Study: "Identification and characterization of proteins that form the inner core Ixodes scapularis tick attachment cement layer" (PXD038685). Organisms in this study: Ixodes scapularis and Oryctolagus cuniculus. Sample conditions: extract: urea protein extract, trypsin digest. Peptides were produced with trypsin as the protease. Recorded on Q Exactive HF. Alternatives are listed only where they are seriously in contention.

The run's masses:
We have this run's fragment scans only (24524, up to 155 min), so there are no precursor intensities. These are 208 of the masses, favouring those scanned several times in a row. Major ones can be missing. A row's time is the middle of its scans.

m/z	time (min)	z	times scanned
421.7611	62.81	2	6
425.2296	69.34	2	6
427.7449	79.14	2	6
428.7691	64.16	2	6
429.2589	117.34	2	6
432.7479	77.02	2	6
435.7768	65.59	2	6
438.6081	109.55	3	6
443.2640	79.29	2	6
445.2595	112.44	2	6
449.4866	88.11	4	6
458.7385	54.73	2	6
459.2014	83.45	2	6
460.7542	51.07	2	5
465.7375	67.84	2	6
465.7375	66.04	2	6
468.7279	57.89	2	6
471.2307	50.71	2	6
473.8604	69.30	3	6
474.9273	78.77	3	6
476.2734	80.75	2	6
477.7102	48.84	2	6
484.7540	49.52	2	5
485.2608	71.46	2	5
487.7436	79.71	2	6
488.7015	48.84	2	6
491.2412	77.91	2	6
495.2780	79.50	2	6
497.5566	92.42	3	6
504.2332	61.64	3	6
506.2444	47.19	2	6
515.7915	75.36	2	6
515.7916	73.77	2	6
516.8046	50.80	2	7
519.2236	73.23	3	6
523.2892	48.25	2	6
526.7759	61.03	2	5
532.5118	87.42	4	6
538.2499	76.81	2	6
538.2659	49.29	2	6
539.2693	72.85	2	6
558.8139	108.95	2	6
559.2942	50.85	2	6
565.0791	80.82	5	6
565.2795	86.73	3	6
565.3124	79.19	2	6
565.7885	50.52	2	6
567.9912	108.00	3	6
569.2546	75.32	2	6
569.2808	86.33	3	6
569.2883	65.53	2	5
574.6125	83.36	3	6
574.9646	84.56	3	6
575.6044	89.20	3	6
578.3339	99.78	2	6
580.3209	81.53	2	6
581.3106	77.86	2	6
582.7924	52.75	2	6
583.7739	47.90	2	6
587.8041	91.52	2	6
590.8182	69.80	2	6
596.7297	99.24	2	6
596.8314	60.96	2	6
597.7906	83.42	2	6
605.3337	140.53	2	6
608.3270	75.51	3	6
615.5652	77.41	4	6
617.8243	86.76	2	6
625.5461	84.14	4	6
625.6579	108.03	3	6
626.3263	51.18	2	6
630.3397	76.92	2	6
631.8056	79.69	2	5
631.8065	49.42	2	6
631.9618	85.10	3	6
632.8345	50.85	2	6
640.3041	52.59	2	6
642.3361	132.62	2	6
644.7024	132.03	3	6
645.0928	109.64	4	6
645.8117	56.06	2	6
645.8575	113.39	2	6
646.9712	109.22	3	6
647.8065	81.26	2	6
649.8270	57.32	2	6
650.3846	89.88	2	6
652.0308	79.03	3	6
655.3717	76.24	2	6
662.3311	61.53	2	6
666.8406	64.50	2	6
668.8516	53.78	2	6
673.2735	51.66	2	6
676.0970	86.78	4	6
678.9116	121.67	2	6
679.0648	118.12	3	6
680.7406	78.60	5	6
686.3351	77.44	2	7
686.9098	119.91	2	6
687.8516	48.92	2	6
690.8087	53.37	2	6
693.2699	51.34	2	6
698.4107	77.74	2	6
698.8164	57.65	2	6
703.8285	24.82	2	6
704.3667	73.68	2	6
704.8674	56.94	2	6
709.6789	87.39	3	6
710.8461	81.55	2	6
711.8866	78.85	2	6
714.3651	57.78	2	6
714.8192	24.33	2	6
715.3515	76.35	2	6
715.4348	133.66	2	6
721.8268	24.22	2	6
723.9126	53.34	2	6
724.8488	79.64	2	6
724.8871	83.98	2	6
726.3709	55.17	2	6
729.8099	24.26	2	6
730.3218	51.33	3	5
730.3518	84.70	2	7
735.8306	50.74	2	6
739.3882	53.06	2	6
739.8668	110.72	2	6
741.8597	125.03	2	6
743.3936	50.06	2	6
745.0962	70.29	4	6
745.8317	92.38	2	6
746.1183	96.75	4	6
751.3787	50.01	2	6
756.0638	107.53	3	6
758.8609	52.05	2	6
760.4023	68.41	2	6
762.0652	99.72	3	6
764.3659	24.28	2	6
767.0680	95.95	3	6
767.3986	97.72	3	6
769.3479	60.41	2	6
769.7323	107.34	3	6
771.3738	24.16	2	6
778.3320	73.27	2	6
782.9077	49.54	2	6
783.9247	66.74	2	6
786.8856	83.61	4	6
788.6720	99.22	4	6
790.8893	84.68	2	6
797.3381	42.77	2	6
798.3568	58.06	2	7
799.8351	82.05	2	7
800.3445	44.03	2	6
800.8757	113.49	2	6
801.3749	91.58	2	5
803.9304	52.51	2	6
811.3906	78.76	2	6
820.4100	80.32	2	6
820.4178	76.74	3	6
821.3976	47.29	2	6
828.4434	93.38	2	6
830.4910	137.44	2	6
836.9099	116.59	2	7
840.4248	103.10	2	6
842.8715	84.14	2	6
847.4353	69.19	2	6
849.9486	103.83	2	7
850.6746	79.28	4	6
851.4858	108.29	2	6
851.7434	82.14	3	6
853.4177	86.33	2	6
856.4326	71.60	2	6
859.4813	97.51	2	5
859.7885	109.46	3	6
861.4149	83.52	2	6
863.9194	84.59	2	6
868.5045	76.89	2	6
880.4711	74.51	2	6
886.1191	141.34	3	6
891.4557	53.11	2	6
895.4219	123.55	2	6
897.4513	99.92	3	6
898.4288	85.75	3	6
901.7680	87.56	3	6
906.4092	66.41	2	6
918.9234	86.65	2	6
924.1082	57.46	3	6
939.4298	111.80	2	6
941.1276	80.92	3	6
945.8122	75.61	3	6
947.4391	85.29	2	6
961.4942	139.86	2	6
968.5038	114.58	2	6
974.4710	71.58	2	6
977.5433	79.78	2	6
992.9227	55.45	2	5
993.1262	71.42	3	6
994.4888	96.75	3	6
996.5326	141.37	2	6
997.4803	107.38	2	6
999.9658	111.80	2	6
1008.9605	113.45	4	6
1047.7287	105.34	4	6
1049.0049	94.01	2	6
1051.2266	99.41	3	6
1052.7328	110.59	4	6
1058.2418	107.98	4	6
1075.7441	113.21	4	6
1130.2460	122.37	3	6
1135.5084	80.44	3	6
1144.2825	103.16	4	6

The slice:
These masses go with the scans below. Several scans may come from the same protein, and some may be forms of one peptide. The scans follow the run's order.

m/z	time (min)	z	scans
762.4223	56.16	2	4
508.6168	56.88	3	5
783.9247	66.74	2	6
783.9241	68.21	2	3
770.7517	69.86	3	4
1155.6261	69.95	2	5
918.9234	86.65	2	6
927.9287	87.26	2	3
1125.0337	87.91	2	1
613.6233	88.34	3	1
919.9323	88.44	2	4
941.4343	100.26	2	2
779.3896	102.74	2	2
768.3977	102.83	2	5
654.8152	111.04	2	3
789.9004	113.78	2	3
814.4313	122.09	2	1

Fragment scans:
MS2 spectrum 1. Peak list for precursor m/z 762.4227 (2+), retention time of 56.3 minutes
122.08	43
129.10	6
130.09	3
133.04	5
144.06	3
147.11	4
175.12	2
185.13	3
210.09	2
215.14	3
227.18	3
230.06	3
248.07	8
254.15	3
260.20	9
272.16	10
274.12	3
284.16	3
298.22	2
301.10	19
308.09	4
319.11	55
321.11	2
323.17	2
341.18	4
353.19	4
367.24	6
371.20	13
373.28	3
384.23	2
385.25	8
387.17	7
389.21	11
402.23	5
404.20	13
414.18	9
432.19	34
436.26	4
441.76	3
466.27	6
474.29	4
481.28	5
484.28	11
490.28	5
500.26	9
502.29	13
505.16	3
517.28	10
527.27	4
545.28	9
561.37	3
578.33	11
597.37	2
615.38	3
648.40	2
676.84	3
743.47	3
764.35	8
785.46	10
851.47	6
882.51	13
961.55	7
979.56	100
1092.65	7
Likeliest peptide: C(cam)SALLPPPGTKPTGK 0.99
Identified fragments:
- y_10, 979.56
- b_3, 319.11
- b_4, 432.19
- b_3-H2O, 301.10
- a_4, 404.20
- y_9, 882.51
- int(PPPGTK), 578.33
- y_8, 785.46
- a_5, 517.28
- int(SAL), 272.16
- b_5, 545.28
- b_4-H2O, 414.18
- int(SALL), 385.25
- b_2, 248.07
- y_10-H2O, 961.55
- y_11, 1092.65
- y_1-H2O, 129.10
- a_1, 133.04
- y_10^2+, 490.28
- y_4, 402.23
- y_10-H2O^2+, 481.28
- int(PPGT), 353.19
- b_5-H2O, 527.27
- y_1, 147.11
- int(SAL-H2O), 254.15
- b_2-H2O, 230.06
- y_9^2+, 441.76
- int(LL), 227.18
- int(AL), 185.13
- y_1-NH3, 130.09
- y_4-H2O, 384.23
- int(ALL), 298.22

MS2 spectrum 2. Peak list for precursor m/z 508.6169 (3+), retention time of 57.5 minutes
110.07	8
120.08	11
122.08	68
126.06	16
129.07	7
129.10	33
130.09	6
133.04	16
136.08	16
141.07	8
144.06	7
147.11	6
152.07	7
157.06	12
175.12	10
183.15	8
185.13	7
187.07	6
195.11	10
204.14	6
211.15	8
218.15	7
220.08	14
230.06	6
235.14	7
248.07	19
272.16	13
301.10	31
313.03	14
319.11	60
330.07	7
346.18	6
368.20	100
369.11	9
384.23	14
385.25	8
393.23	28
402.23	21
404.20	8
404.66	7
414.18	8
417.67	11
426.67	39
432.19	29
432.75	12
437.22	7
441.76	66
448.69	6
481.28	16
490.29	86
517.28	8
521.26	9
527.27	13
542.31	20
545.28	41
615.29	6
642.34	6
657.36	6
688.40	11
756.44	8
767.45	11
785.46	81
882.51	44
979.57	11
Same neutral mass as scan 1, at another charge. Shared peaks include that scan's b_5, y_1, y_4, y_8, y_9, y_9^2+, y_10 and y_10^2+.
Likeliest peptide: C(cam)SALLPPPGTKPTGK 0.99
Identified fragments:
- y_10^2+, 490.29
- y_8, 785.46
- y_9^2+, 441.76
- b_3, 319.11
- y_9, 882.51
- b_5, 545.28
- y_1-H2O, 129.10
- b_3-H2O, 301.10
- b_4, 432.19
- y_8^2+, 393.23
- y_4, 402.23
- b_2, 248.07
- y_10-H2O^2+, 481.28
- a_1, 133.04
- a_2, 220.08
- y_4-H2O, 384.23
- b_5-H2O, 527.27
- int(SAL), 272.16
- y_9-H2O^2+, 432.75
- y_7, 688.40
- y_10, 979.57
- y_8-H2O, 767.45
- int(PP), 195.11
- a_5, 517.28
- b_4-H2O, 414.18
- int(LP-CO), 183.15
- int(LP), 211.15
- a_4, 404.20
- int(AL), 185.13
- y_2, 204.14
- b_6, 642.34
- b_2-H2O, 230.06
- y_1, 147.11
- y_1-NH3, 130.09

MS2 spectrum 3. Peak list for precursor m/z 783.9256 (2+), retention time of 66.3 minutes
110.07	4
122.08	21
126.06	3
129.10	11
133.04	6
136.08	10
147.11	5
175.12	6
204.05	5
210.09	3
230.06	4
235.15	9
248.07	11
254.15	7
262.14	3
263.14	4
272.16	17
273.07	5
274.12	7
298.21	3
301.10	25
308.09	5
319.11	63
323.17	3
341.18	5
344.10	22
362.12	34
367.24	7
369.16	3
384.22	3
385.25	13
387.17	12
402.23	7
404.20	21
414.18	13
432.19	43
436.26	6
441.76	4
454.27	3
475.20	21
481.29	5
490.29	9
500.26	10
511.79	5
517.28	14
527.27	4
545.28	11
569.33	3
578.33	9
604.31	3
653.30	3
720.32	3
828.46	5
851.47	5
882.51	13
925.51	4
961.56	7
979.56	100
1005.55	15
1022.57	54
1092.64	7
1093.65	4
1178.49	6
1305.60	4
Relative to scan 1, this peptide measures about 43.01 Da heavier. The peaks in common include that scan's b_2, b_3, b_4, b_5, y_1 and y_4. Shifted by that mass, divided by the ion's charge: scan 1's y_8 to 828.46, y_9 to 925.51, y_10 to 1022.57, y_10^2+ to 511.79.
Likeliest peptide: C(cam)SALLPPPGTK(carb)PTGK 0.85; other 0.15
Identified fragments:
- b_3, 319.11
- y_10, 1022.57
- b_4, 432.19
- b_3-H2O, 301.10
- a_4, 404.20
- int(SAL), 272.16
- y_10-NH3, 1005.55
- a_5, 517.28
- b_4-H2O, 414.18
- int(SALL), 385.25
- y_1-H2O, 129.10
- b_5, 545.28
- b_2, 248.07
- y_4, 402.23
- int(SAL-H2O), 254.15
- a_1, 133.04
- y_10^2+, 511.79
- y_1, 147.11
- y_8, 828.46
- b_5-H2O, 527.27
- b_2-H2O, 230.06
- y_9, 925.51
- int(ALL), 298.21
- y_4-H2O, 384.22

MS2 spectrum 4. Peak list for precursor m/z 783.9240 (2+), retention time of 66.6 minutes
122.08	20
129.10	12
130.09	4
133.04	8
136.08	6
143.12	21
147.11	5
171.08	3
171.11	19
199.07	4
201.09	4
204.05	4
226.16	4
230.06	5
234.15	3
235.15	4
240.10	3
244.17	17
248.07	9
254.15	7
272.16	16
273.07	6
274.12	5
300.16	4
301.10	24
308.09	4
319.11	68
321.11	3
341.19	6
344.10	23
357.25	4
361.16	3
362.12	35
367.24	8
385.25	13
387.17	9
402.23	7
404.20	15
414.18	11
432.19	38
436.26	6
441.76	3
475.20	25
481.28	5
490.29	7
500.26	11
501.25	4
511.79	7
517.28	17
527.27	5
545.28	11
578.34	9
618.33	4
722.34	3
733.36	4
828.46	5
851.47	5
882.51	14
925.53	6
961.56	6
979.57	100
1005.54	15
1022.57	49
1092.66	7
The same precursor as scan 3 and at about the same time. The peaks in common include scan 3's b_2, b_3, b_4, b_5, y_1, y_8, y_10 and y_10^2+.
Likeliest peptide: C(cam)SALLPPPGTK(carb)PTGK 0.75; other 0.25
Identified fragments:
- b_3, 319.11
- y_10, 1022.57
- b_4, 432.19
- b_3-H2O, 301.10
- a_5, 517.28
- int(SAL), 272.16
- a_4, 404.20
- y_10-NH3, 1005.54
- int(SALL), 385.25
- y_1-H2O, 129.10
- b_4-H2O, 414.18
- b_5, 545.28
- b_2, 248.07
- a_1, 133.04
- int(SAL-H2O), 254.15
- y_10^2+, 511.79
- y_1, 147.11
- b_2-H2O, 230.06
- y_8, 828.46
- b_5-H2O, 527.27
- y_1-NH3, 130.09

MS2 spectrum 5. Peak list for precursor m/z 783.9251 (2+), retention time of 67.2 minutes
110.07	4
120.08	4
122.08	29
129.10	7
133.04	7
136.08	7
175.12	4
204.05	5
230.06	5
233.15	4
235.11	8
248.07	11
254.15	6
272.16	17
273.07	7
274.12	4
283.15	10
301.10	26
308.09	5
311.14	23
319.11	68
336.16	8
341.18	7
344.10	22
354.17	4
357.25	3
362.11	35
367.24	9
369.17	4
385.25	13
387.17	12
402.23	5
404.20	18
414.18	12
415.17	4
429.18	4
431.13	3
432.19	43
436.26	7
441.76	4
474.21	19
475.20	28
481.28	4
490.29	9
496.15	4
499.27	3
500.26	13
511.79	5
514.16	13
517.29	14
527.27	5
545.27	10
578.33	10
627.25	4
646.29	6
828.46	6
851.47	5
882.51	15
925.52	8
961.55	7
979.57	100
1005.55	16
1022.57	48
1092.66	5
Likeliest peptide: C(cam)SALLPPPGTK(carb)PTGK 0.35; other 0.65
Identified fragments:
- b_3, 319.11
- y_10, 1022.57
- b_4, 432.19
- b_3-H2O, 301.10
- a_4, 404.20
- int(SAL), 272.16
- y_10-NH3, 1005.55
- int(SALL), 385.25
- b_4-H2O, 414.18
- b_2, 248.07
- b_5, 545.27
- y_9, 925.52
- y_1-H2O, 129.10
- a_1, 133.04
- y_8, 828.46
- int(SAL-H2O), 254.15
- y_10^2+, 511.79
- y_4, 402.23
- b_5-H2O, 527.27
- b_2-H2O, 230.06

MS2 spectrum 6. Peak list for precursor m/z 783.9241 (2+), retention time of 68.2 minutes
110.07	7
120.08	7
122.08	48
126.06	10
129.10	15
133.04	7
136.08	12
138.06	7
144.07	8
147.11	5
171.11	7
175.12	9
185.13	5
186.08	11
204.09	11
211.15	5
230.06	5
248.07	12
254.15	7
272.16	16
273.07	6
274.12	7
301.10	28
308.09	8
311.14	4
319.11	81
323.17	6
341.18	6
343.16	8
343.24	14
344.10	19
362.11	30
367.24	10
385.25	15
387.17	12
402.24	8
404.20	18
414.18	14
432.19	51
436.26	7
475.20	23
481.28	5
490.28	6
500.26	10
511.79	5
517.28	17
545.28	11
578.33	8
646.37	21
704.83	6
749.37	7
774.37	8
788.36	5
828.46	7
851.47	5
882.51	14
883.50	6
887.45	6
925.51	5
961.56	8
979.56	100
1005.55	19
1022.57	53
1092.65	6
The same precursor as scan 3, but 2 min later. The peaks in common include that scan's b_4, b_5, y_1, y_4, y_8, y_9, y_10 and y_10^2+.
Likeliest peptide: C(cam)SALLPPPGTK(carb)PTGK 0.85; other 0.15
Identified fragments:
- b_3, 319.11
- y_10, 1022.57
- b_4, 432.19
- b_3-H2O, 301.10
- y_10-NH3, 1005.55
- a_4, 404.20
- a_5, 517.28
- int(SAL), 272.16
- y_1-H2O, 129.10
- int(SALL), 385.25
- b_4-H2O, 414.18
- b_2, 248.07
- b_5, 545.28
- y_4, 402.24
- y_8, 828.46
- a_1, 133.04
- int(SAL-H2O), 254.15
- y_1, 147.11
- b_2-H2O, 230.06
- y_10^2+, 511.79
- y_9, 925.51

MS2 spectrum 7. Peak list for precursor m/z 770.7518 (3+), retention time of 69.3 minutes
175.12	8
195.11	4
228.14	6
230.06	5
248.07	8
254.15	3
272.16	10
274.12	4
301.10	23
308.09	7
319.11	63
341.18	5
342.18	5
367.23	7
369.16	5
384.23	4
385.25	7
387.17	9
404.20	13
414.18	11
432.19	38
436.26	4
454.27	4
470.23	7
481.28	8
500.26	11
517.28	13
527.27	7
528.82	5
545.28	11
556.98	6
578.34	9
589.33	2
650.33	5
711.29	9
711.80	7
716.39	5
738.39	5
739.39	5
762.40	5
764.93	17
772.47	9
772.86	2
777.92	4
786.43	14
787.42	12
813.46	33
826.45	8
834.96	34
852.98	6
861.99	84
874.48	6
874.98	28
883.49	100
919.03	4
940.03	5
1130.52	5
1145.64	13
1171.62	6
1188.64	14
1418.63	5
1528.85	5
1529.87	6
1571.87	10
Likeliest peptide: no reliable match

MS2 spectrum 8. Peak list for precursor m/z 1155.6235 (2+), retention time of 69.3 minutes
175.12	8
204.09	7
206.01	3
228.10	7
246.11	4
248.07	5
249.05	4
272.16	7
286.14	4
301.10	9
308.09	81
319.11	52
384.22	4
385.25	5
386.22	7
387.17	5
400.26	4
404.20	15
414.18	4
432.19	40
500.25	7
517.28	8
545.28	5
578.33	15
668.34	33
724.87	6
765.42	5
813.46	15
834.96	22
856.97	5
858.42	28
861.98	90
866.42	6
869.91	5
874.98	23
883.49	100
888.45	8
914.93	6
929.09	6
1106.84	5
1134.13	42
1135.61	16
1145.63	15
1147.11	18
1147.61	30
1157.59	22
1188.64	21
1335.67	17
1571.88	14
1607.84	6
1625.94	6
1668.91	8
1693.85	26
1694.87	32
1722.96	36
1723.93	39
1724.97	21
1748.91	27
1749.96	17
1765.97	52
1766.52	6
Likeliest peptide: C(cam)SALLPPPGTK(carb)PTGKSNSVLSR 0.30; other 0.70
Identified fragments:
- y_17^2+, 883.49
- y_17, 1765.97
- b_3, 319.11
- b_4, 432.19
- b_11-H2O, 1147.61
- y_17-NH3^2+, 874.98
- y_16^2+, 834.96
- precursor-NH3^2+, 1147.11
- a_4, 404.20
- y_11, 1145.63
- b_3-H2O, 301.10
- a_5, 517.28
- y_1, 175.12
- y_16, 1668.91
- int(SAL), 272.16
- b_2, 248.07
- b_5, 545.28
- int(SALL), 385.25
- int(PTGK), 384.22
- b_4-H2O, 414.18

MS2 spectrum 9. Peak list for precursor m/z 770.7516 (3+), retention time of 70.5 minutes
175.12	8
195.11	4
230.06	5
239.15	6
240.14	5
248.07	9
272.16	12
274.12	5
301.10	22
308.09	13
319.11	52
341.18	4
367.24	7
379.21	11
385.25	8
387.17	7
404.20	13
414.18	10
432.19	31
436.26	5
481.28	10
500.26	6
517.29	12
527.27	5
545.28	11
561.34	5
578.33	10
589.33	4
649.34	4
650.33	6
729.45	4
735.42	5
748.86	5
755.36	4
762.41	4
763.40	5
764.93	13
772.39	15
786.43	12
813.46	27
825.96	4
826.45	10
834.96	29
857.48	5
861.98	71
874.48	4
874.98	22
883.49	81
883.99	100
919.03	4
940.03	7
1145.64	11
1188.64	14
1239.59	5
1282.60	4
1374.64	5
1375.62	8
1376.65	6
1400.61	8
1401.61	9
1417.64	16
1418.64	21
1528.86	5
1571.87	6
Likeliest peptide: C(cam)SALLPPPGTKPTGK(carb)SNSVLSR 0.25; C(cam)SALLPPPGTK(carb)PTGKSNSVLSR 0.05; other 0.70
Too few site-determining ions to place the modification firmly.
Identified fragments for the leading candidate:
- y_17^2+ 13C, 883.99
- y_17^2+, 883.49
- b_3, 319.11
- b_4, 432.19
- y_16^2+, 834.96
- y_17-NH3^2+, 874.98
- b_3-H2O, 301.10
- y_11, 1188.64
- a_4, 404.20
- y_15^2+, 786.43
- a_5, 517.29
- int(SAL), 272.16
- b_5, 545.28
- y_16-NH3^2+, 826.45
- int(PPPGTK), 578.33
- int(PPGTK), 481.28
- b_4-H2O, 414.18
- b_2, 248.07
- y_1, 175.12
- int(SALL), 385.25
- y_18^2+, 940.03
- y_15, 1571.87
- b_5-H2O, 527.27
- y_5, 561.34
- b_2-H2O, 230.06
- int(PP), 195.11
- y_16-H2O^2+, 825.96
- y_17-H2O^2+, 874.48
- y_7, 762.41

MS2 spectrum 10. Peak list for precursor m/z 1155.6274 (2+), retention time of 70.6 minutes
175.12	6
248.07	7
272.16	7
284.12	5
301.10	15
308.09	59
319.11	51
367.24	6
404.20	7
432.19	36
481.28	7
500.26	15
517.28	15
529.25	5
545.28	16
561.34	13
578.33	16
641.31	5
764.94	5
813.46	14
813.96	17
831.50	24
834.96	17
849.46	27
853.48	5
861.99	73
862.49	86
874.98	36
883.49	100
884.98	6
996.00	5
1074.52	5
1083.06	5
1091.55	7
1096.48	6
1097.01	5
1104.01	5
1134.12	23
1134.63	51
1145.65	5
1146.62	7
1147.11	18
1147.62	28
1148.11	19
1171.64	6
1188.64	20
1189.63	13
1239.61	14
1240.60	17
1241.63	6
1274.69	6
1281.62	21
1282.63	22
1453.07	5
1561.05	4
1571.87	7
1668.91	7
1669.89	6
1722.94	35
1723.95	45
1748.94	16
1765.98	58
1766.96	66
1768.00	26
Likeliest peptide: no peptide assigned

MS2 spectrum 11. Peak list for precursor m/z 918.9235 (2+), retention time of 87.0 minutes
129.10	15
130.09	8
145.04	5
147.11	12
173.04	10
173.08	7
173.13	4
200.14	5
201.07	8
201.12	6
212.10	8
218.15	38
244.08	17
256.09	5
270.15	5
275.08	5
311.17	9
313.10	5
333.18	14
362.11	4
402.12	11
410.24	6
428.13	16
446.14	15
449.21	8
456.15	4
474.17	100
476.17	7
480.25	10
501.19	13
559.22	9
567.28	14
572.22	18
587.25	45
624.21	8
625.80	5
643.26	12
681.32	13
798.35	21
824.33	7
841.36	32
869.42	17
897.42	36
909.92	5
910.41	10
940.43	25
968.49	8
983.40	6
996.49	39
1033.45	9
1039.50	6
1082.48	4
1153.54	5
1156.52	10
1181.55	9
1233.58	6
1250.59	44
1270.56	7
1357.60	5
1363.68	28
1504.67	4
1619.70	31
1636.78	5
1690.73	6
Likeliest peptide: M(ox)AASD(-h2o)LPNVVC(cam)NSFDAK 0.35; M(ox)AAS(-h2o)DLPNVVC(cam)NSFDAK 0.25; other 0.40
Too few site-determining ions to place the modification firmly.
Identified fragments for the leading candidate:
- b_5, 474.17
- b_6, 587.25
- y_11, 1250.59
- b_10, 996.49
- y_2, 218.15
- b_9, 897.42
- y_7, 841.36
- b_15, 1619.70
- y_12, 1363.68
- y_8, 940.43
- b_8, 798.35
- y_1-H2O, 129.10
- y_3, 333.18
- y_5, 567.28
- y_6, 681.32
- y_1, 147.11
- b_11, 1156.52
- y_4, 480.25
- precursor-NH3^2+, 910.41
- int(PNV), 311.17
- int(PN), 212.10
- a_10, 968.49
- b_2-H2O, 201.07
- y_1-NH3, 130.09
- y_7-NH3, 824.33
- b_12, 1270.56
- y_9, 1039.50
- y_2-NH3, 201.12
- int(PNVV), 410.24
- b_16, 1690.73
- y_11-NH3, 1233.58
- precursor-H2O^2+, 909.92
- int(C(cam)N), 275.08
- y_10, 1153.54
- int(ASD(-h2o)), 256.09
- y_2-H2O, 200.14
- b_13, 1357.60
- y_11^2+, 625.80
- b_14, 1504.67
- int(C(cam)NS), 362.11
- b_5-H2O, 456.15

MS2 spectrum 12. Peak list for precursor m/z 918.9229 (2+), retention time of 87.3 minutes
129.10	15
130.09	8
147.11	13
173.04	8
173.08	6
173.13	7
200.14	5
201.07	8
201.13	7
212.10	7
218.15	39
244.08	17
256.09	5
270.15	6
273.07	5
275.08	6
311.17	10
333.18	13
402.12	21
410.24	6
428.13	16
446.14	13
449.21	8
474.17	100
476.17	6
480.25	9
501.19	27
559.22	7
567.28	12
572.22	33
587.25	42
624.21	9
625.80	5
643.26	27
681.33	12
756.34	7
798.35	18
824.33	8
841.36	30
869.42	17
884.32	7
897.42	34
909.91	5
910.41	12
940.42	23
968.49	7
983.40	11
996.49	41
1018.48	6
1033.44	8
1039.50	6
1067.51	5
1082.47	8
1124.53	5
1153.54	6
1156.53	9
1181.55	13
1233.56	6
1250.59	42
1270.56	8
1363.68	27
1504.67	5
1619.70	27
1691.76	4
Likeliest peptide: M(ox)AASD(-h2o)LPNVVC(cam)NSFDAK 0.50; M(ox)AAS(-h2o)DLPNVVC(cam)NSFDAK 0.35; other 0.15
Too few site-determining ions to place the modification firmly.
Identified fragments for the leading candidate:
- b_5, 474.17
- b_6, 587.25
- y_11, 1250.59
- b_10, 996.49
- y_2, 218.15
- b_9, 897.42
- y_7, 841.36
- b_15, 1619.70
- y_12, 1363.68
- y_8, 940.42
- b_8, 798.35
- a_9, 869.42
- y_1-H2O, 129.10
- y_3, 333.18
- y_1, 147.11
- y_6, 681.33
- precursor-NH3^2+, 910.41
- y_5, 567.28
- int(PNV), 311.17
- y_4, 480.25
- b_11, 1156.53
- b_2-H2O, 201.07
- y_1-NH3, 130.09
- b_12, 1270.56
- y_7-NH3, 824.33
- int(PN), 212.10
- y_2-NH3, 201.13
- a_10, 968.49
- y_9, 1039.50
- int(PNVV), 410.24
- y_11-NH3, 1233.56
- int(C(cam)N), 275.08
- y_10, 1153.54
- precursor-H2O^2+, 909.91
- b_14, 1504.67
- y_11^2+, 625.80
- int(ASD(-h2o)), 256.09
- y_2-H2O, 200.14

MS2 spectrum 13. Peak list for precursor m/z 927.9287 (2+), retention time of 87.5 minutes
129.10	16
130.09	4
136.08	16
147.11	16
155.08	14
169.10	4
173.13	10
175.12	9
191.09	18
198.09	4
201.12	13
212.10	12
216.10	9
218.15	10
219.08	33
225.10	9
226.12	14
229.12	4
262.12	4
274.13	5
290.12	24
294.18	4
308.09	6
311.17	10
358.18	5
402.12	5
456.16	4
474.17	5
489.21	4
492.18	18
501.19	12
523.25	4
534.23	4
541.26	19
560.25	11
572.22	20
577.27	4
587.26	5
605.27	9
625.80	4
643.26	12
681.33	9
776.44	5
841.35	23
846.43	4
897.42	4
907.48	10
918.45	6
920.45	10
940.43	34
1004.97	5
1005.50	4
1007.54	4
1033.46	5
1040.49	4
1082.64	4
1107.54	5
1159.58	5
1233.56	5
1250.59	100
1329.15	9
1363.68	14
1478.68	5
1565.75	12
Likeliest peptide: M(ox)AASDLPNVVC(cam)NSFDAK 0.99
Identified fragments:
- y_11, 1250.59
- y_8, 940.43
- b_2, 219.08
- b_3, 290.12
- y_7, 841.35
- b_6-CH4SO, 541.26
- b_5, 492.18
- a_2, 191.09
- y_1, 147.11
- y_1-H2O, 129.10
- y_12, 1363.68
- b_3-CH4SO, 226.12
- b_2-CH4SO, 155.08
- y_2-NH3, 201.12
- y_14, 1565.75
- int(PN), 212.10
- int(PNV), 311.17
- y_2, 218.15
- y_6, 681.33
- b_6, 605.27
- b_5-H2O, 474.17
- y_11-NH3, 1233.56
- b_6-H2O, 587.26
- b_9-H2O, 897.42
- y_10^2+, 577.27
- y_1-NH3, 130.09
- a_3, 262.12
- y_11^2+, 625.80
- int(DL), 229.12

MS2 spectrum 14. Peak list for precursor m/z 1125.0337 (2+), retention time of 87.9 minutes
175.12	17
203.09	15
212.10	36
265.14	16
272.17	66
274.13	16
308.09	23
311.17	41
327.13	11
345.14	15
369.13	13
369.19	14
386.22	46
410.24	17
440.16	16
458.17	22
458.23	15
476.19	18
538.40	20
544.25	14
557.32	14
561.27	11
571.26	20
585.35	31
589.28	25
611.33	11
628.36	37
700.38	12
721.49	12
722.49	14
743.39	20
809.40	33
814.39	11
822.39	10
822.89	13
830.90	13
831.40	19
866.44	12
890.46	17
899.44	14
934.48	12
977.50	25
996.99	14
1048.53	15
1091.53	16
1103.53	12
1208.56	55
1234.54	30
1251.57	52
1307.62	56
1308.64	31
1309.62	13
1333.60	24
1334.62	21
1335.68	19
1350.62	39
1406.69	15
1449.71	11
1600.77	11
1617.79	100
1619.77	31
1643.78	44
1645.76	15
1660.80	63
Likeliest peptide: MAASDLPNVVC(cam)NSFDAK(carb)NPR 0.90
Identified fragments:
- y_2, 272.17
- y_14, 1660.80
- y_10, 1251.57
- y_3, 386.22
- y_14-NH3, 1643.78
- int(PNV), 311.17
- y_11, 1350.62
- y_5, 628.36
- int(PN), 212.10
- y_10-NH3, 1234.54
- b_6, 589.28
- y_8, 977.50
- y_11-NH3, 1333.60
- b_5-H2O, 458.17
- y_6, 743.39
- b_6-H2O, 571.26
- y_14^2+ 13C, 831.40
- b_5, 476.19
- y_1, 175.12
- int(PNVV), 410.24
- y_7, 890.46
- y_9, 1091.53
- b_3, 274.13
- int(AASD), 345.14
- b_2, 203.09
- b_9, 899.44
- y_3-NH3, 369.19
- y_4, 557.32
- y_14^2+, 830.90
- y_14-NH3^2+ 13C, 822.89
- y_5-NH3, 611.33
- a_6, 561.27
- y_12, 1449.71
- y_14-NH3^2+, 822.39

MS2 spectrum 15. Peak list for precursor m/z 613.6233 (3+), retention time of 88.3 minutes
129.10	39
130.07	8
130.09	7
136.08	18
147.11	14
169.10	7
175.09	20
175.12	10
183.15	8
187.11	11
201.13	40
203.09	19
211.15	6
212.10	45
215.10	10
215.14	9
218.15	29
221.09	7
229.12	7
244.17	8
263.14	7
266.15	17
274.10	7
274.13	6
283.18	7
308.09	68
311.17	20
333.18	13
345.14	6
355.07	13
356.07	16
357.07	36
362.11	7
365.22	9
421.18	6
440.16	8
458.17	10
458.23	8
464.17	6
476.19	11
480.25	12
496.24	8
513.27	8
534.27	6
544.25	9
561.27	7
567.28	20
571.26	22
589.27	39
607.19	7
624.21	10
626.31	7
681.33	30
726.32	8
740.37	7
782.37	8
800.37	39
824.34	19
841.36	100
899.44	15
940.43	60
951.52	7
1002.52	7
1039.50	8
Against scan 13, this peptide measures about 15.99 Da lighter. The peaks in common include scan 13's y_1, y_2, y_6, y_7 and y_8. Shifted by that mass: that scan's b_2 to 203.09, b_3 to 274.13, b_5 to 476.19, b_6 to 589.27.
Likeliest peptide: MAASDLPNVVC(cam)NSFDAK 0.99
Identified fragments:
- y_7, 841.36
- y_8, 940.43
- int(PN), 212.10
- y_2-NH3, 201.13
- b_6, 589.27
- b_8, 800.37
- y_1-H2O, 129.10
- y_6, 681.33
- y_2, 218.15
- b_6-H2O, 571.26
- a_2, 175.09
- int(PNV), 311.17
- y_5, 567.28
- y_7-NH3, 824.34
- b_2, 203.09
- b_9, 899.44
- y_1, 147.11
- y_3, 333.18
- y_4, 480.25
- b_5, 476.19
- b_5-H2O, 458.17
- y_9, 1039.50
- int(LP-CO), 183.15
- a_6, 561.27
- int(ASD), 274.10
- int(C(cam)NS), 362.11
- y_1-NH3, 130.09
- int(DL), 229.12
- int(AASD), 345.14
- y_7^2+, 421.18
- int(LP), 211.15
- b_3, 274.13

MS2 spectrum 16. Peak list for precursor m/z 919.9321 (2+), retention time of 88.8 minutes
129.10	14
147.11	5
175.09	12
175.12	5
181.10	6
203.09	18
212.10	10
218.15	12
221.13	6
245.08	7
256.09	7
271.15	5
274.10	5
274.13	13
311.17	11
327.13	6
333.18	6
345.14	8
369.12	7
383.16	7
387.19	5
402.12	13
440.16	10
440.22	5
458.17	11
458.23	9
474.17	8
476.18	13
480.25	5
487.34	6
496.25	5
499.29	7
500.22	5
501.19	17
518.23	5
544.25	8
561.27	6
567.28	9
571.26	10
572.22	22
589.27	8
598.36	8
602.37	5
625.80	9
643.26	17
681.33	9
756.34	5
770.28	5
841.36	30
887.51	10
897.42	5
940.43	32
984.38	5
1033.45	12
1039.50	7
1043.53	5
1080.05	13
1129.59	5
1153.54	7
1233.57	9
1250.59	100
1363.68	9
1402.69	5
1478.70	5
Same neutral mass as scan 15, in a different charge state. The peaks in common include scan 15's y_2, y_3, y_4, y_5, y_6, y_7, y_8 and y_9.
Likeliest peptide: MAASDLPNVVC(cam)NSFDAK 0.99
Identified fragments:
- y_11, 1250.59
- y_8, 940.43
- y_7, 841.36
- b_2, 203.09
- y_1-H2O, 129.10
- b_5, 476.18
- y_2, 218.15
- a_2, 175.09
- int(PNV), 311.17
- b_5-H2O, 458.17
- b_6-H2O, 571.26
- int(PN), 212.10
- y_5, 567.28
- y_6, 681.33
- y_12, 1363.68
- y_11^2+, 625.80
- y_11-NH3, 1233.57
- b_6, 589.27
- int(AASD), 345.14
- y_10, 1153.54
- y_9, 1039.50
- y_3, 333.18
- a_6, 561.27
- y_1, 147.11
- y_4, 480.25
- int(ASDL), 387.19
- y_13, 1478.70
- int(DLPN), 440.22

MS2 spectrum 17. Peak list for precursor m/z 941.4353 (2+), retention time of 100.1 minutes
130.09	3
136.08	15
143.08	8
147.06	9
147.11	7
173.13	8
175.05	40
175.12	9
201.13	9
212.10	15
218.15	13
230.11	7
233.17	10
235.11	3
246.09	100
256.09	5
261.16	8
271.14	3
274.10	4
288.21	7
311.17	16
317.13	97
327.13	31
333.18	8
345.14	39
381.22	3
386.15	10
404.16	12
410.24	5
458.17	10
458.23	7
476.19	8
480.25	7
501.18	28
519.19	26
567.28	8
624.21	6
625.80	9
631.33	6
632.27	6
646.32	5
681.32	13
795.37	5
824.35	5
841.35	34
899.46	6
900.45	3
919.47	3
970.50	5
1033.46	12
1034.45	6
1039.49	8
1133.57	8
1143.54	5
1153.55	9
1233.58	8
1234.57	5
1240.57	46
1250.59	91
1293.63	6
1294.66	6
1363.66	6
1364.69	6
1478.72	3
Relative to scan 16, this peptide measures about 43.01 Da heavier. Shared peaks include scan 16's y_4, y_5, y_6, y_7, y_9, y_11, y_11^2+ and y_13. Shifted by that mass: that scan's b_2 to 246.09, b_5 to 519.19, b_6 to 632.27.
Likeliest peptide: (carb)-MAASDLPNVVC(cam)NSFDAK 0.90
Identified fragments:
- b_2, 246.09
- b_3, 317.13
- y_11, 1250.59
- b_1, 175.05
- int(AASD), 345.14
- y_7, 841.35
- b_5-H2O, 501.18
- b_5, 519.19
- int(PNV), 311.17
- int(PN), 212.10
- y_6, 681.32
- y_2, 218.15
- b_4, 404.16
- b_4-H2O, 386.15
- y_11^2+, 625.80
- y_2-NH3, 201.13
- a_1, 147.06
- int(AA), 143.08
- y_5, 567.28
- y_3, 333.18
- y_9, 1039.49
- y_1, 147.11
- int(AAS), 230.11
- y_4, 480.25
- b_6, 632.27
- int(PNVV), 410.24
- y_13, 1478.72
- int(SF), 235.11
- y_1-NH3, 130.09

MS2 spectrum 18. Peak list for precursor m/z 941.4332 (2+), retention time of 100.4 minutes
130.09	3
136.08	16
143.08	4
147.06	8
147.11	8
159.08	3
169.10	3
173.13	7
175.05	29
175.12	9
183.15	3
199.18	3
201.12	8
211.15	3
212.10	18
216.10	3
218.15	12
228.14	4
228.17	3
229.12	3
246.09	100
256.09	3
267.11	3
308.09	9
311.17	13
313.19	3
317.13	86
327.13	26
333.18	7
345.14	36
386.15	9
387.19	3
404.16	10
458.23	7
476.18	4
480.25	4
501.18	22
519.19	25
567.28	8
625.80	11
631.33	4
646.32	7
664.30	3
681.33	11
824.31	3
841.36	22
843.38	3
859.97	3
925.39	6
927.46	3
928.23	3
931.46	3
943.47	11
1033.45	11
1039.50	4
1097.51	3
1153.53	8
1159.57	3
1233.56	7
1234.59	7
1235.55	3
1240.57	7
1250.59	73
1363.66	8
The same precursor as scan 17 and at about the same time. Shared peaks include that scan's y_3, y_4, y_5, y_6, y_7, y_9, y_11 and y_11^2+.
Likeliest peptide: (carb)-MAASDLPNVVC(cam)NSFDAK 0.90
Identified fragments:
- b_2, 246.09
- b_3, 317.13
- y_11, 1250.59
- int(AASD), 345.14
- b_1, 175.05
- b_5, 519.19
- y_7, 841.36
- b_5-H2O, 501.18
- int(PN), 212.10
- int(PNV), 311.17
- y_2, 218.15
- y_6, 681.33
- y_11^2+, 625.80
- b_4, 404.16
- b_4-H2O, 386.15
- y_1, 147.11
- a_1, 147.06
- y_2-NH3, 201.12
- y_5, 567.28
- y_10, 1153.53
- y_3, 333.18
- y_11-NH3, 1233.56
- y_4, 480.25
- int(AA), 143.08
- y_9, 1039.50
- int(NVV), 313.19
- y_6-NH3, 664.30
- int(LP-CO), 183.15
- int(ASDL), 387.19
- int(DL), 229.12
- y_1-NH3, 130.09
- int(AS), 159.08
- int(LP), 211.15

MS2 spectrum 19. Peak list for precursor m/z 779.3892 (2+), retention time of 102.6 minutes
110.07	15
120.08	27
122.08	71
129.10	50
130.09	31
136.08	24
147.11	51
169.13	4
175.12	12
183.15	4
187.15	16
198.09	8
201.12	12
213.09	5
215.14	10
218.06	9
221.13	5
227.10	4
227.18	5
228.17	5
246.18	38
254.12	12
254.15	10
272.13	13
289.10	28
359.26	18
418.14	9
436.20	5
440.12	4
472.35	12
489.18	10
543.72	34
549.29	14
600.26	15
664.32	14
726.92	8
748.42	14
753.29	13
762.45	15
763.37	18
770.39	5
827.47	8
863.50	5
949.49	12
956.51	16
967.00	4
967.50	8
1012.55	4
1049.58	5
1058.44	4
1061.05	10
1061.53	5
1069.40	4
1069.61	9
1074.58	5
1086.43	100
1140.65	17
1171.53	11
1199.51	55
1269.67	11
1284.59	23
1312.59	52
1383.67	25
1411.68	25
Likeliest peptide: C(cam)GAEAIEFGEILVK with a sodium ion in place of a proton (+21.982 Da); the site is not settled 0.90
Identified fragments:
- b_10, 1086.43
- b_11, 1199.51
- b_12, 1312.59
- y_1, 147.11
- y_1-H2O, 129.10
- y_2, 246.18
- y_1-NH3, 130.09
- b_3, 289.10
- immonium F, 120.08
- b_13, 1411.68
- a_13, 1383.67
- y_3, 359.26
- y_10, 1140.65
- y_8, 956.51
- int(AEA), 272.13
- int(AEA-H2O), 254.12
- y_4, 472.35
- y_11, 1269.67
- b_5, 489.18
- b_2, 218.06
- b_4, 418.14
- y_9, 1069.61
- y_7, 827.47
- int(IL), 227.18
- precursor-H2O^2+, 770.39
- y_2-H2O, 228.17
- a_10, 1058.44

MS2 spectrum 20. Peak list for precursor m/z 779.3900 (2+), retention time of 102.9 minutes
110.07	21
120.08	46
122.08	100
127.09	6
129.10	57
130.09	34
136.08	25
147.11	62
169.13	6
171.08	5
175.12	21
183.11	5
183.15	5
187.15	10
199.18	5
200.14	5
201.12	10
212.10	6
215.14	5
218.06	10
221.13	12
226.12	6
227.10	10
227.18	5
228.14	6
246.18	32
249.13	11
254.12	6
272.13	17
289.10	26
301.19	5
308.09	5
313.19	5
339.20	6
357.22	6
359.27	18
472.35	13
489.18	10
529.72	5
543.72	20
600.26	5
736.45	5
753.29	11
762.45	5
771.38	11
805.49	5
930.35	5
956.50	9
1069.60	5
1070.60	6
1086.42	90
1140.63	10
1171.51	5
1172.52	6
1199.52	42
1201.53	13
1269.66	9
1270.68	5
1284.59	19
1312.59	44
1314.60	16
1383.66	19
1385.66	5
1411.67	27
Same precursor as scan 19 and at about the same time. A modification may sit on another residue here, which would move the fragments between the two sites. Recurring here: that scan's y_1, y_2, y_3, y_4, y_8, y_9, y_10 and y_11.
Likeliest peptide: C(cam)GAEAIEFGEILVK with a sodium ion in place of a proton (+21.982 Da) (unlocalised) 0.90
Identified fragments:
- b_10, 1086.42
- y_1, 147.11
- y_1-H2O, 129.10
- immonium F, 120.08
- b_12, 1312.59
- b_11, 1199.52
- y_1-NH3, 130.09
- y_2, 246.18
- b_13, 1411.67
- b_3, 289.10
- a_13, 1383.66
- y_3, 359.27
- int(AEA), 272.13
- y_4, 472.35
- b_7, 753.29
- y_10, 1140.63
- b_5, 489.18
- b_2, 218.06
- y_8, 956.50
- y_11, 1269.66
- int(AEA-H2O), 254.12
- y_9 13C, 1070.60
- a_11 13C, 1172.52
- a_11, 1171.51
- int(IL), 227.18
- y_9, 1069.60
- int(IL-CO), 199.18
- y_7, 805.49

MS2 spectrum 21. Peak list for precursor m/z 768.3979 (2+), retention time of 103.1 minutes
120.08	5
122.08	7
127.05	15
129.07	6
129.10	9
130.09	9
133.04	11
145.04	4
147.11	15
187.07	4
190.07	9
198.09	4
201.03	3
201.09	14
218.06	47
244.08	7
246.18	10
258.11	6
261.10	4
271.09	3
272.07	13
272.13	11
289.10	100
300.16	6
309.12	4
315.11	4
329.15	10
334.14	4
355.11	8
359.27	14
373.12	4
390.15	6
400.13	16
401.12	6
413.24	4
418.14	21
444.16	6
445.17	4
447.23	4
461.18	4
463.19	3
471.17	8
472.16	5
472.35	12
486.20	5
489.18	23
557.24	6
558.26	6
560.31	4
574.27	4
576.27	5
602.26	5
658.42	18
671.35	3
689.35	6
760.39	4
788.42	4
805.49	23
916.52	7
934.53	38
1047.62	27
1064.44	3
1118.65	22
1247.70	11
Against scan 19, the neutral mass is about 21.98 Da lighter. Recurring here: that scan's b_2, b_3, b_4, b_5, y_1, y_2, y_3 and y_4. Shifted by that mass: that scan's b_10 to 1064.44, y_7 to 805.49, y_8 to 934.53, y_9 to 1047.62, y_10 to 1118.65.
Likeliest peptide: C(cam)GAEAIEFGEILVK 0.99
Identified fragments:
- b_3, 289.10
- b_2, 218.06
- y_8, 934.53
- y_9, 1047.62
- y_7, 805.49
- b_5, 489.18
- y_10, 1118.65
- b_4, 418.14
- y_6, 658.42
- b_4-H2O, 400.13
- y_1, 147.11
- y_3, 359.27
- int(AE), 201.09
- y_4, 472.35
- int(AEA), 272.13
- y_11, 1247.70
- a_1, 133.04
- y_2, 246.18
- int(GAEA), 329.15
- y_1-NH3, 130.09
- y_1-H2O, 129.10
- a_2, 190.07
- b_5-H2O, 471.17
- y_8-H2O, 916.52
- int(GEI), 300.16
- a_4, 390.15
- int(GAE), 258.11
- int(GA), 129.07
- immonium F, 120.08
- b_6, 602.26
- int(GE), 187.07
- a_3, 261.10
- int(IEFG), 447.23
- a_6, 574.27
- a_5, 461.18
- int(GEIL), 413.24
- int(EFG), 334.14
- b_3-H2O, 271.09
- int(EFGE), 463.19
- b_10, 1064.44

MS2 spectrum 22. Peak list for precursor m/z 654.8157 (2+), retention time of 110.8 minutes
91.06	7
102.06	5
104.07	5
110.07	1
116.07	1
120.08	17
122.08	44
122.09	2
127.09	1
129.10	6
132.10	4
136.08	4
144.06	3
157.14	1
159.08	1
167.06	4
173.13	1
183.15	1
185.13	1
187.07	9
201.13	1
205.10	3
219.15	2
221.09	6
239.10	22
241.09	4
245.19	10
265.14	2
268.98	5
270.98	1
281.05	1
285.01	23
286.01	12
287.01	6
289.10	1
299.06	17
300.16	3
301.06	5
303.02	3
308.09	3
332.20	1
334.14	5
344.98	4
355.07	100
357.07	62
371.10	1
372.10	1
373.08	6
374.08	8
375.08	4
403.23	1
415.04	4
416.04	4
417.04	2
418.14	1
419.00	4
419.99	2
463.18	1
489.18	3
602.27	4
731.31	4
Against scan 21, the neutral mass is about 227.16 Da lighter. Recurring here: that scan's b_3, b_4, b_5 and b_6. Moved by the same mass: scan 21's y_3 to 132.10 (y_1 here), y_4 to 245.19 (y_2 here).
Likeliest peptide: C(cam)GAEAIEFGEIL 0.85; other 0.15
Identified fragments:
- immonium F, 120.08
- y_2, 245.19
- immonium E, 102.06
- y_1, 132.10
- b_7, 731.31
- b_6, 602.27
- b_5, 489.18
- b_3, 289.10
- b_4, 418.14

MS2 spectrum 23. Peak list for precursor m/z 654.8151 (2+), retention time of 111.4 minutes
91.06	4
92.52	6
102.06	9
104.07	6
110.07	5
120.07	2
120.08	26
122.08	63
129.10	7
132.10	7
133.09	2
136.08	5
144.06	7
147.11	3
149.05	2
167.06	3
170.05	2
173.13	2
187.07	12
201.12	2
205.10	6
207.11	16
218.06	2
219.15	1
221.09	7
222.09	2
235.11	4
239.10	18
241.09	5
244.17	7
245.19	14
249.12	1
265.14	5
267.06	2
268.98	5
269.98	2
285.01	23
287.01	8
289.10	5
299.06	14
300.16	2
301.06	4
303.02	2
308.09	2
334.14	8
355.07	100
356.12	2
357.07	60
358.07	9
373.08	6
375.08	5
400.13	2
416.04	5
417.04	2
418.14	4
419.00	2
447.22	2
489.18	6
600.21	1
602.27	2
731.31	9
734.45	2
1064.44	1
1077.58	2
The same precursor as scan 22. The peaks in common include scan 22's b_3, b_4, b_5, b_6, b_7, y_1 and y_2.
Likeliest peptide: C(cam)GAEAIEFGEIL 0.90
Identified fragments:
- immonium F, 120.08
- y_2, 245.19
- immonium E, 102.06
- b_7, 731.31
- y_1, 132.10
- b_5, 489.18
- b_3, 289.10
- b_4, 418.14
- b_6, 602.27
- b_4-H2O, 400.13
- b_2, 218.06
- b_10, 1064.44

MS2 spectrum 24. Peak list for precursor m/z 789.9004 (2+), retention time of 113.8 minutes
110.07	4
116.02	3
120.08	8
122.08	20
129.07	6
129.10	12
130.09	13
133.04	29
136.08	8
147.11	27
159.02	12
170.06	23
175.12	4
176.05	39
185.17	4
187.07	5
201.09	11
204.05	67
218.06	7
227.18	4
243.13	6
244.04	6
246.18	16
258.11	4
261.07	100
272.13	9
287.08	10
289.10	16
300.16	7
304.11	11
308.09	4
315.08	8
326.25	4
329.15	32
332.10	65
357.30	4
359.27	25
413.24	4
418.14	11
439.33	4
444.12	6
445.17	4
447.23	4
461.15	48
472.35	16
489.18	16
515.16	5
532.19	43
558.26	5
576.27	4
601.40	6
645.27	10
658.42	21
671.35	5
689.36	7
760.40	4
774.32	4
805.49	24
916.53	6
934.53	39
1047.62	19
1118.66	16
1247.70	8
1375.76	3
Compared with scan 21, the neutral mass is about 43.00 Da heavier. The peaks in common include scan 21's y_3, y_4, y_6, y_7, y_8, y_9, y_10 and y_11. Shifted by that mass: that scan's b_2 to 261.07, b_3 to 332.10, b_4 to 461.15, b_5 to 532.19, b_6 to 645.27.
Likeliest peptide: (carb)-C(cam)GAEAIEFGEILVK 0.90
Identified fragments:
- b_2, 261.07
- b_1, 204.05
- b_3, 332.10
- b_4, 461.15
- b_5, 532.19
- a_1, 176.05
- y_8, 934.53
- int(GAEA), 329.15
- immonium C(cam), 133.04
- y_1, 147.11
- y_3, 359.27
- y_7, 805.49
- y_6, 658.42
- y_9, 1047.62
- y_4, 472.35
- y_10, 1118.66
- y_2, 246.18
- y_1-NH3, 130.09
- y_1-H2O, 129.10
- a_3, 304.11
- int(AE), 201.09
- b_6, 645.27
- int(AEA), 272.13
- immonium F, 120.08
- y_11, 1247.70
- int(GEI), 300.16
- y_5, 601.40
- int(GA), 129.07
- int(IE), 243.13
- int(GE), 187.07
- int(ILV), 326.25
- int(GAE), 258.11
- int(IEFG), 447.23
- int(IL), 227.18
- b_7, 774.32
- int(GEIL), 413.24
- y_13, 1375.76

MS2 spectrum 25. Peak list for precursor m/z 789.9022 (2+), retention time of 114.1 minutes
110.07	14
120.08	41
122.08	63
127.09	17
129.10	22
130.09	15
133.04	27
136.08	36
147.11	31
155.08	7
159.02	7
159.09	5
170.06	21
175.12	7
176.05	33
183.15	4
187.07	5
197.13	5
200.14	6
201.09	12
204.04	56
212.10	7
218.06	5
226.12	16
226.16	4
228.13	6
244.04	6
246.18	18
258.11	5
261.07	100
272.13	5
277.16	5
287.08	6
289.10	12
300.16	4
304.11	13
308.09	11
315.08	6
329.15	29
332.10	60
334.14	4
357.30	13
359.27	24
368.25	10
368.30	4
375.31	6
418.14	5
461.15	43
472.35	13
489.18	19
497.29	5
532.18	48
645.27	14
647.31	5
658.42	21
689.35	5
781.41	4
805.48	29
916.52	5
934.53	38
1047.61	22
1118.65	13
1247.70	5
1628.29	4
Same precursor as scan 24 and at about the same time. Recurring here: that scan's y_3, y_4, y_6, y_7, y_8, y_9, y_10 and y_11.
Likeliest peptide: (carb)-C(cam)GAEAIEFGEILVK 0.90
Identified fragments:
- b_2, 261.07
- b_3, 332.10
- b_1, 204.04
- b_5, 532.18
- b_4, 461.15
- immonium F, 120.08
- y_8, 934.53
- a_1, 176.05
- y_1, 147.11
- int(GAEA), 329.15
- y_7, 805.48
- immonium C(cam), 133.04
- y_3, 359.27
- y_1-H2O, 129.10
- y_9, 1047.61
- y_6, 658.42
- y_2, 246.18
- y_1-NH3, 130.09
- b_6, 645.27
- y_4, 472.35
- a_3, 304.11
- y_10, 1118.65
- int(AE), 201.09
- y_11, 1247.70
- int(GE), 187.07
- y_8-H2O, 916.52
- int(GAE), 258.11
- int(AEA), 272.13
- int(EFG), 334.14
- int(GEI), 300.16

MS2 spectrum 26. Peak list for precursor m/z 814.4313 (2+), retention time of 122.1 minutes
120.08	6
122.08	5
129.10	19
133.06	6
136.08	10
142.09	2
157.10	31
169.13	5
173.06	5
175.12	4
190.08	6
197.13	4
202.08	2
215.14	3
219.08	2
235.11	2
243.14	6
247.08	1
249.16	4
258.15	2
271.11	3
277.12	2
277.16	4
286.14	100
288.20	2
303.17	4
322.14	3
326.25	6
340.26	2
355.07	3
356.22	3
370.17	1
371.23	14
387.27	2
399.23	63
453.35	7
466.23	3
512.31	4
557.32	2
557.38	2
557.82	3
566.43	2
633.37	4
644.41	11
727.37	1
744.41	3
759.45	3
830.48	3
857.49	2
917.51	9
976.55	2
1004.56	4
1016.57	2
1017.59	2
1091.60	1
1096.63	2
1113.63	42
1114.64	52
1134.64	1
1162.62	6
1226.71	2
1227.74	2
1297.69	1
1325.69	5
Likeliest peptide: SNSVLSRLFSAYLGN 0.98
Identified fragments:
- y_3-NH3, 286.14
- immonium Y, 136.08
- y_1, 133.06
- b_11, 1162.62
- y_2, 190.08
- immonium F, 120.08
- b_12, 1325.69
- y_2-NH3, 173.06
- b_9, 1004.56
- y_3, 303.17
- int(SAY), 322.14
- b_3-H2O, 271.11
- b_7, 744.41
- y_4, 466.23
- b_2, 202.08
- b_8, 857.49
- b_7-NH3, 727.37
- a_12, 1297.69
- b_10, 1091.60
- a_11, 1134.64
- b_4-H2O, 370.17

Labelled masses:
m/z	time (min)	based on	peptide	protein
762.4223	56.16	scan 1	C(cam)SALLPPPGTKPTGK	Putative salivary protein (Q4PN05)
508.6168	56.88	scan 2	C(cam)SALLPPPGTKPTGK	Putative salivary protein (Q4PN05)
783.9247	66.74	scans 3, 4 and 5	C(cam)SALLPPPGTK(carb)PTGK	Putative salivary protein (Q4PN05)
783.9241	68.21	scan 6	C(cam)SALLPPPGTK(carb)PTGK	Putative salivary protein (Q4PN05)
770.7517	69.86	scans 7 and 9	C(cam)SALLPPPGTKPTGK(carb)SNSVLSR (only a guess)	Putative salivary protein (Q4PN05), if the peptide is right
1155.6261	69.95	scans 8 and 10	C(cam)SALLPPPGTK(carb)PTGKSNSVLSR (only a guess)	Putative salivary protein (Q4PN05), if the peptide is right
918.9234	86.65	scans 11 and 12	M(ox)AASD(-h2o)LPNVVC(cam)NSFDAK (site uncertain)	Putative salivary protein (Q4PN05)
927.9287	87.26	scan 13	M(ox)AASDLPNVVC(cam)NSFDAK	Putative salivary protein (Q4PN05)
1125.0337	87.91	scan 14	MAASDLPNVVC(cam)NSFDAK(carb)NPR	Putative salivary protein (Q4PN05)
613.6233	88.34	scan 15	MAASDLPNVVC(cam)NSFDAK	Putative salivary protein (Q4PN05)
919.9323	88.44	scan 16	MAASDLPNVVC(cam)NSFDAK	Putative salivary protein (Q4PN05)
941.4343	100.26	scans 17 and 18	(carb)-MAASDLPNVVC(cam)NSFDAK	Putative salivary protein (Q4PN05)
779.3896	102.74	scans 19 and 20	C(cam)GAEAIEFGEILVK plus a sodium ion in place of a proton (+21.982 Da), site not determined	Putative salivary protein (Q4PN05)
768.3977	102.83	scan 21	C(cam)GAEAIEFGEILVK	Putative salivary protein (Q4PN05)
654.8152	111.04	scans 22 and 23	C(cam)GAEAIEFGEIL	Putative salivary protein (Q4PN05)
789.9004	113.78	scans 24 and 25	(carb)-C(cam)GAEAIEFGEILVK	Putative salivary protein (Q4PN05)
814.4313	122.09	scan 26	SNSVLSRLFSAYLGN	Putative salivary protein (Q4PN05)

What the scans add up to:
- Scans 1, 2, 3, 6, 12, 13, 14, 15, 16, 17, 18, 19, 20, 21, 22, 23, 24, 25 and 26: 6 peptides of Putative salivary protein (8037993, Q4PN05). These scans cover residues 166-229 of its 229 residues. Scans 4, 5, 8, 9 and 11 may belong here too.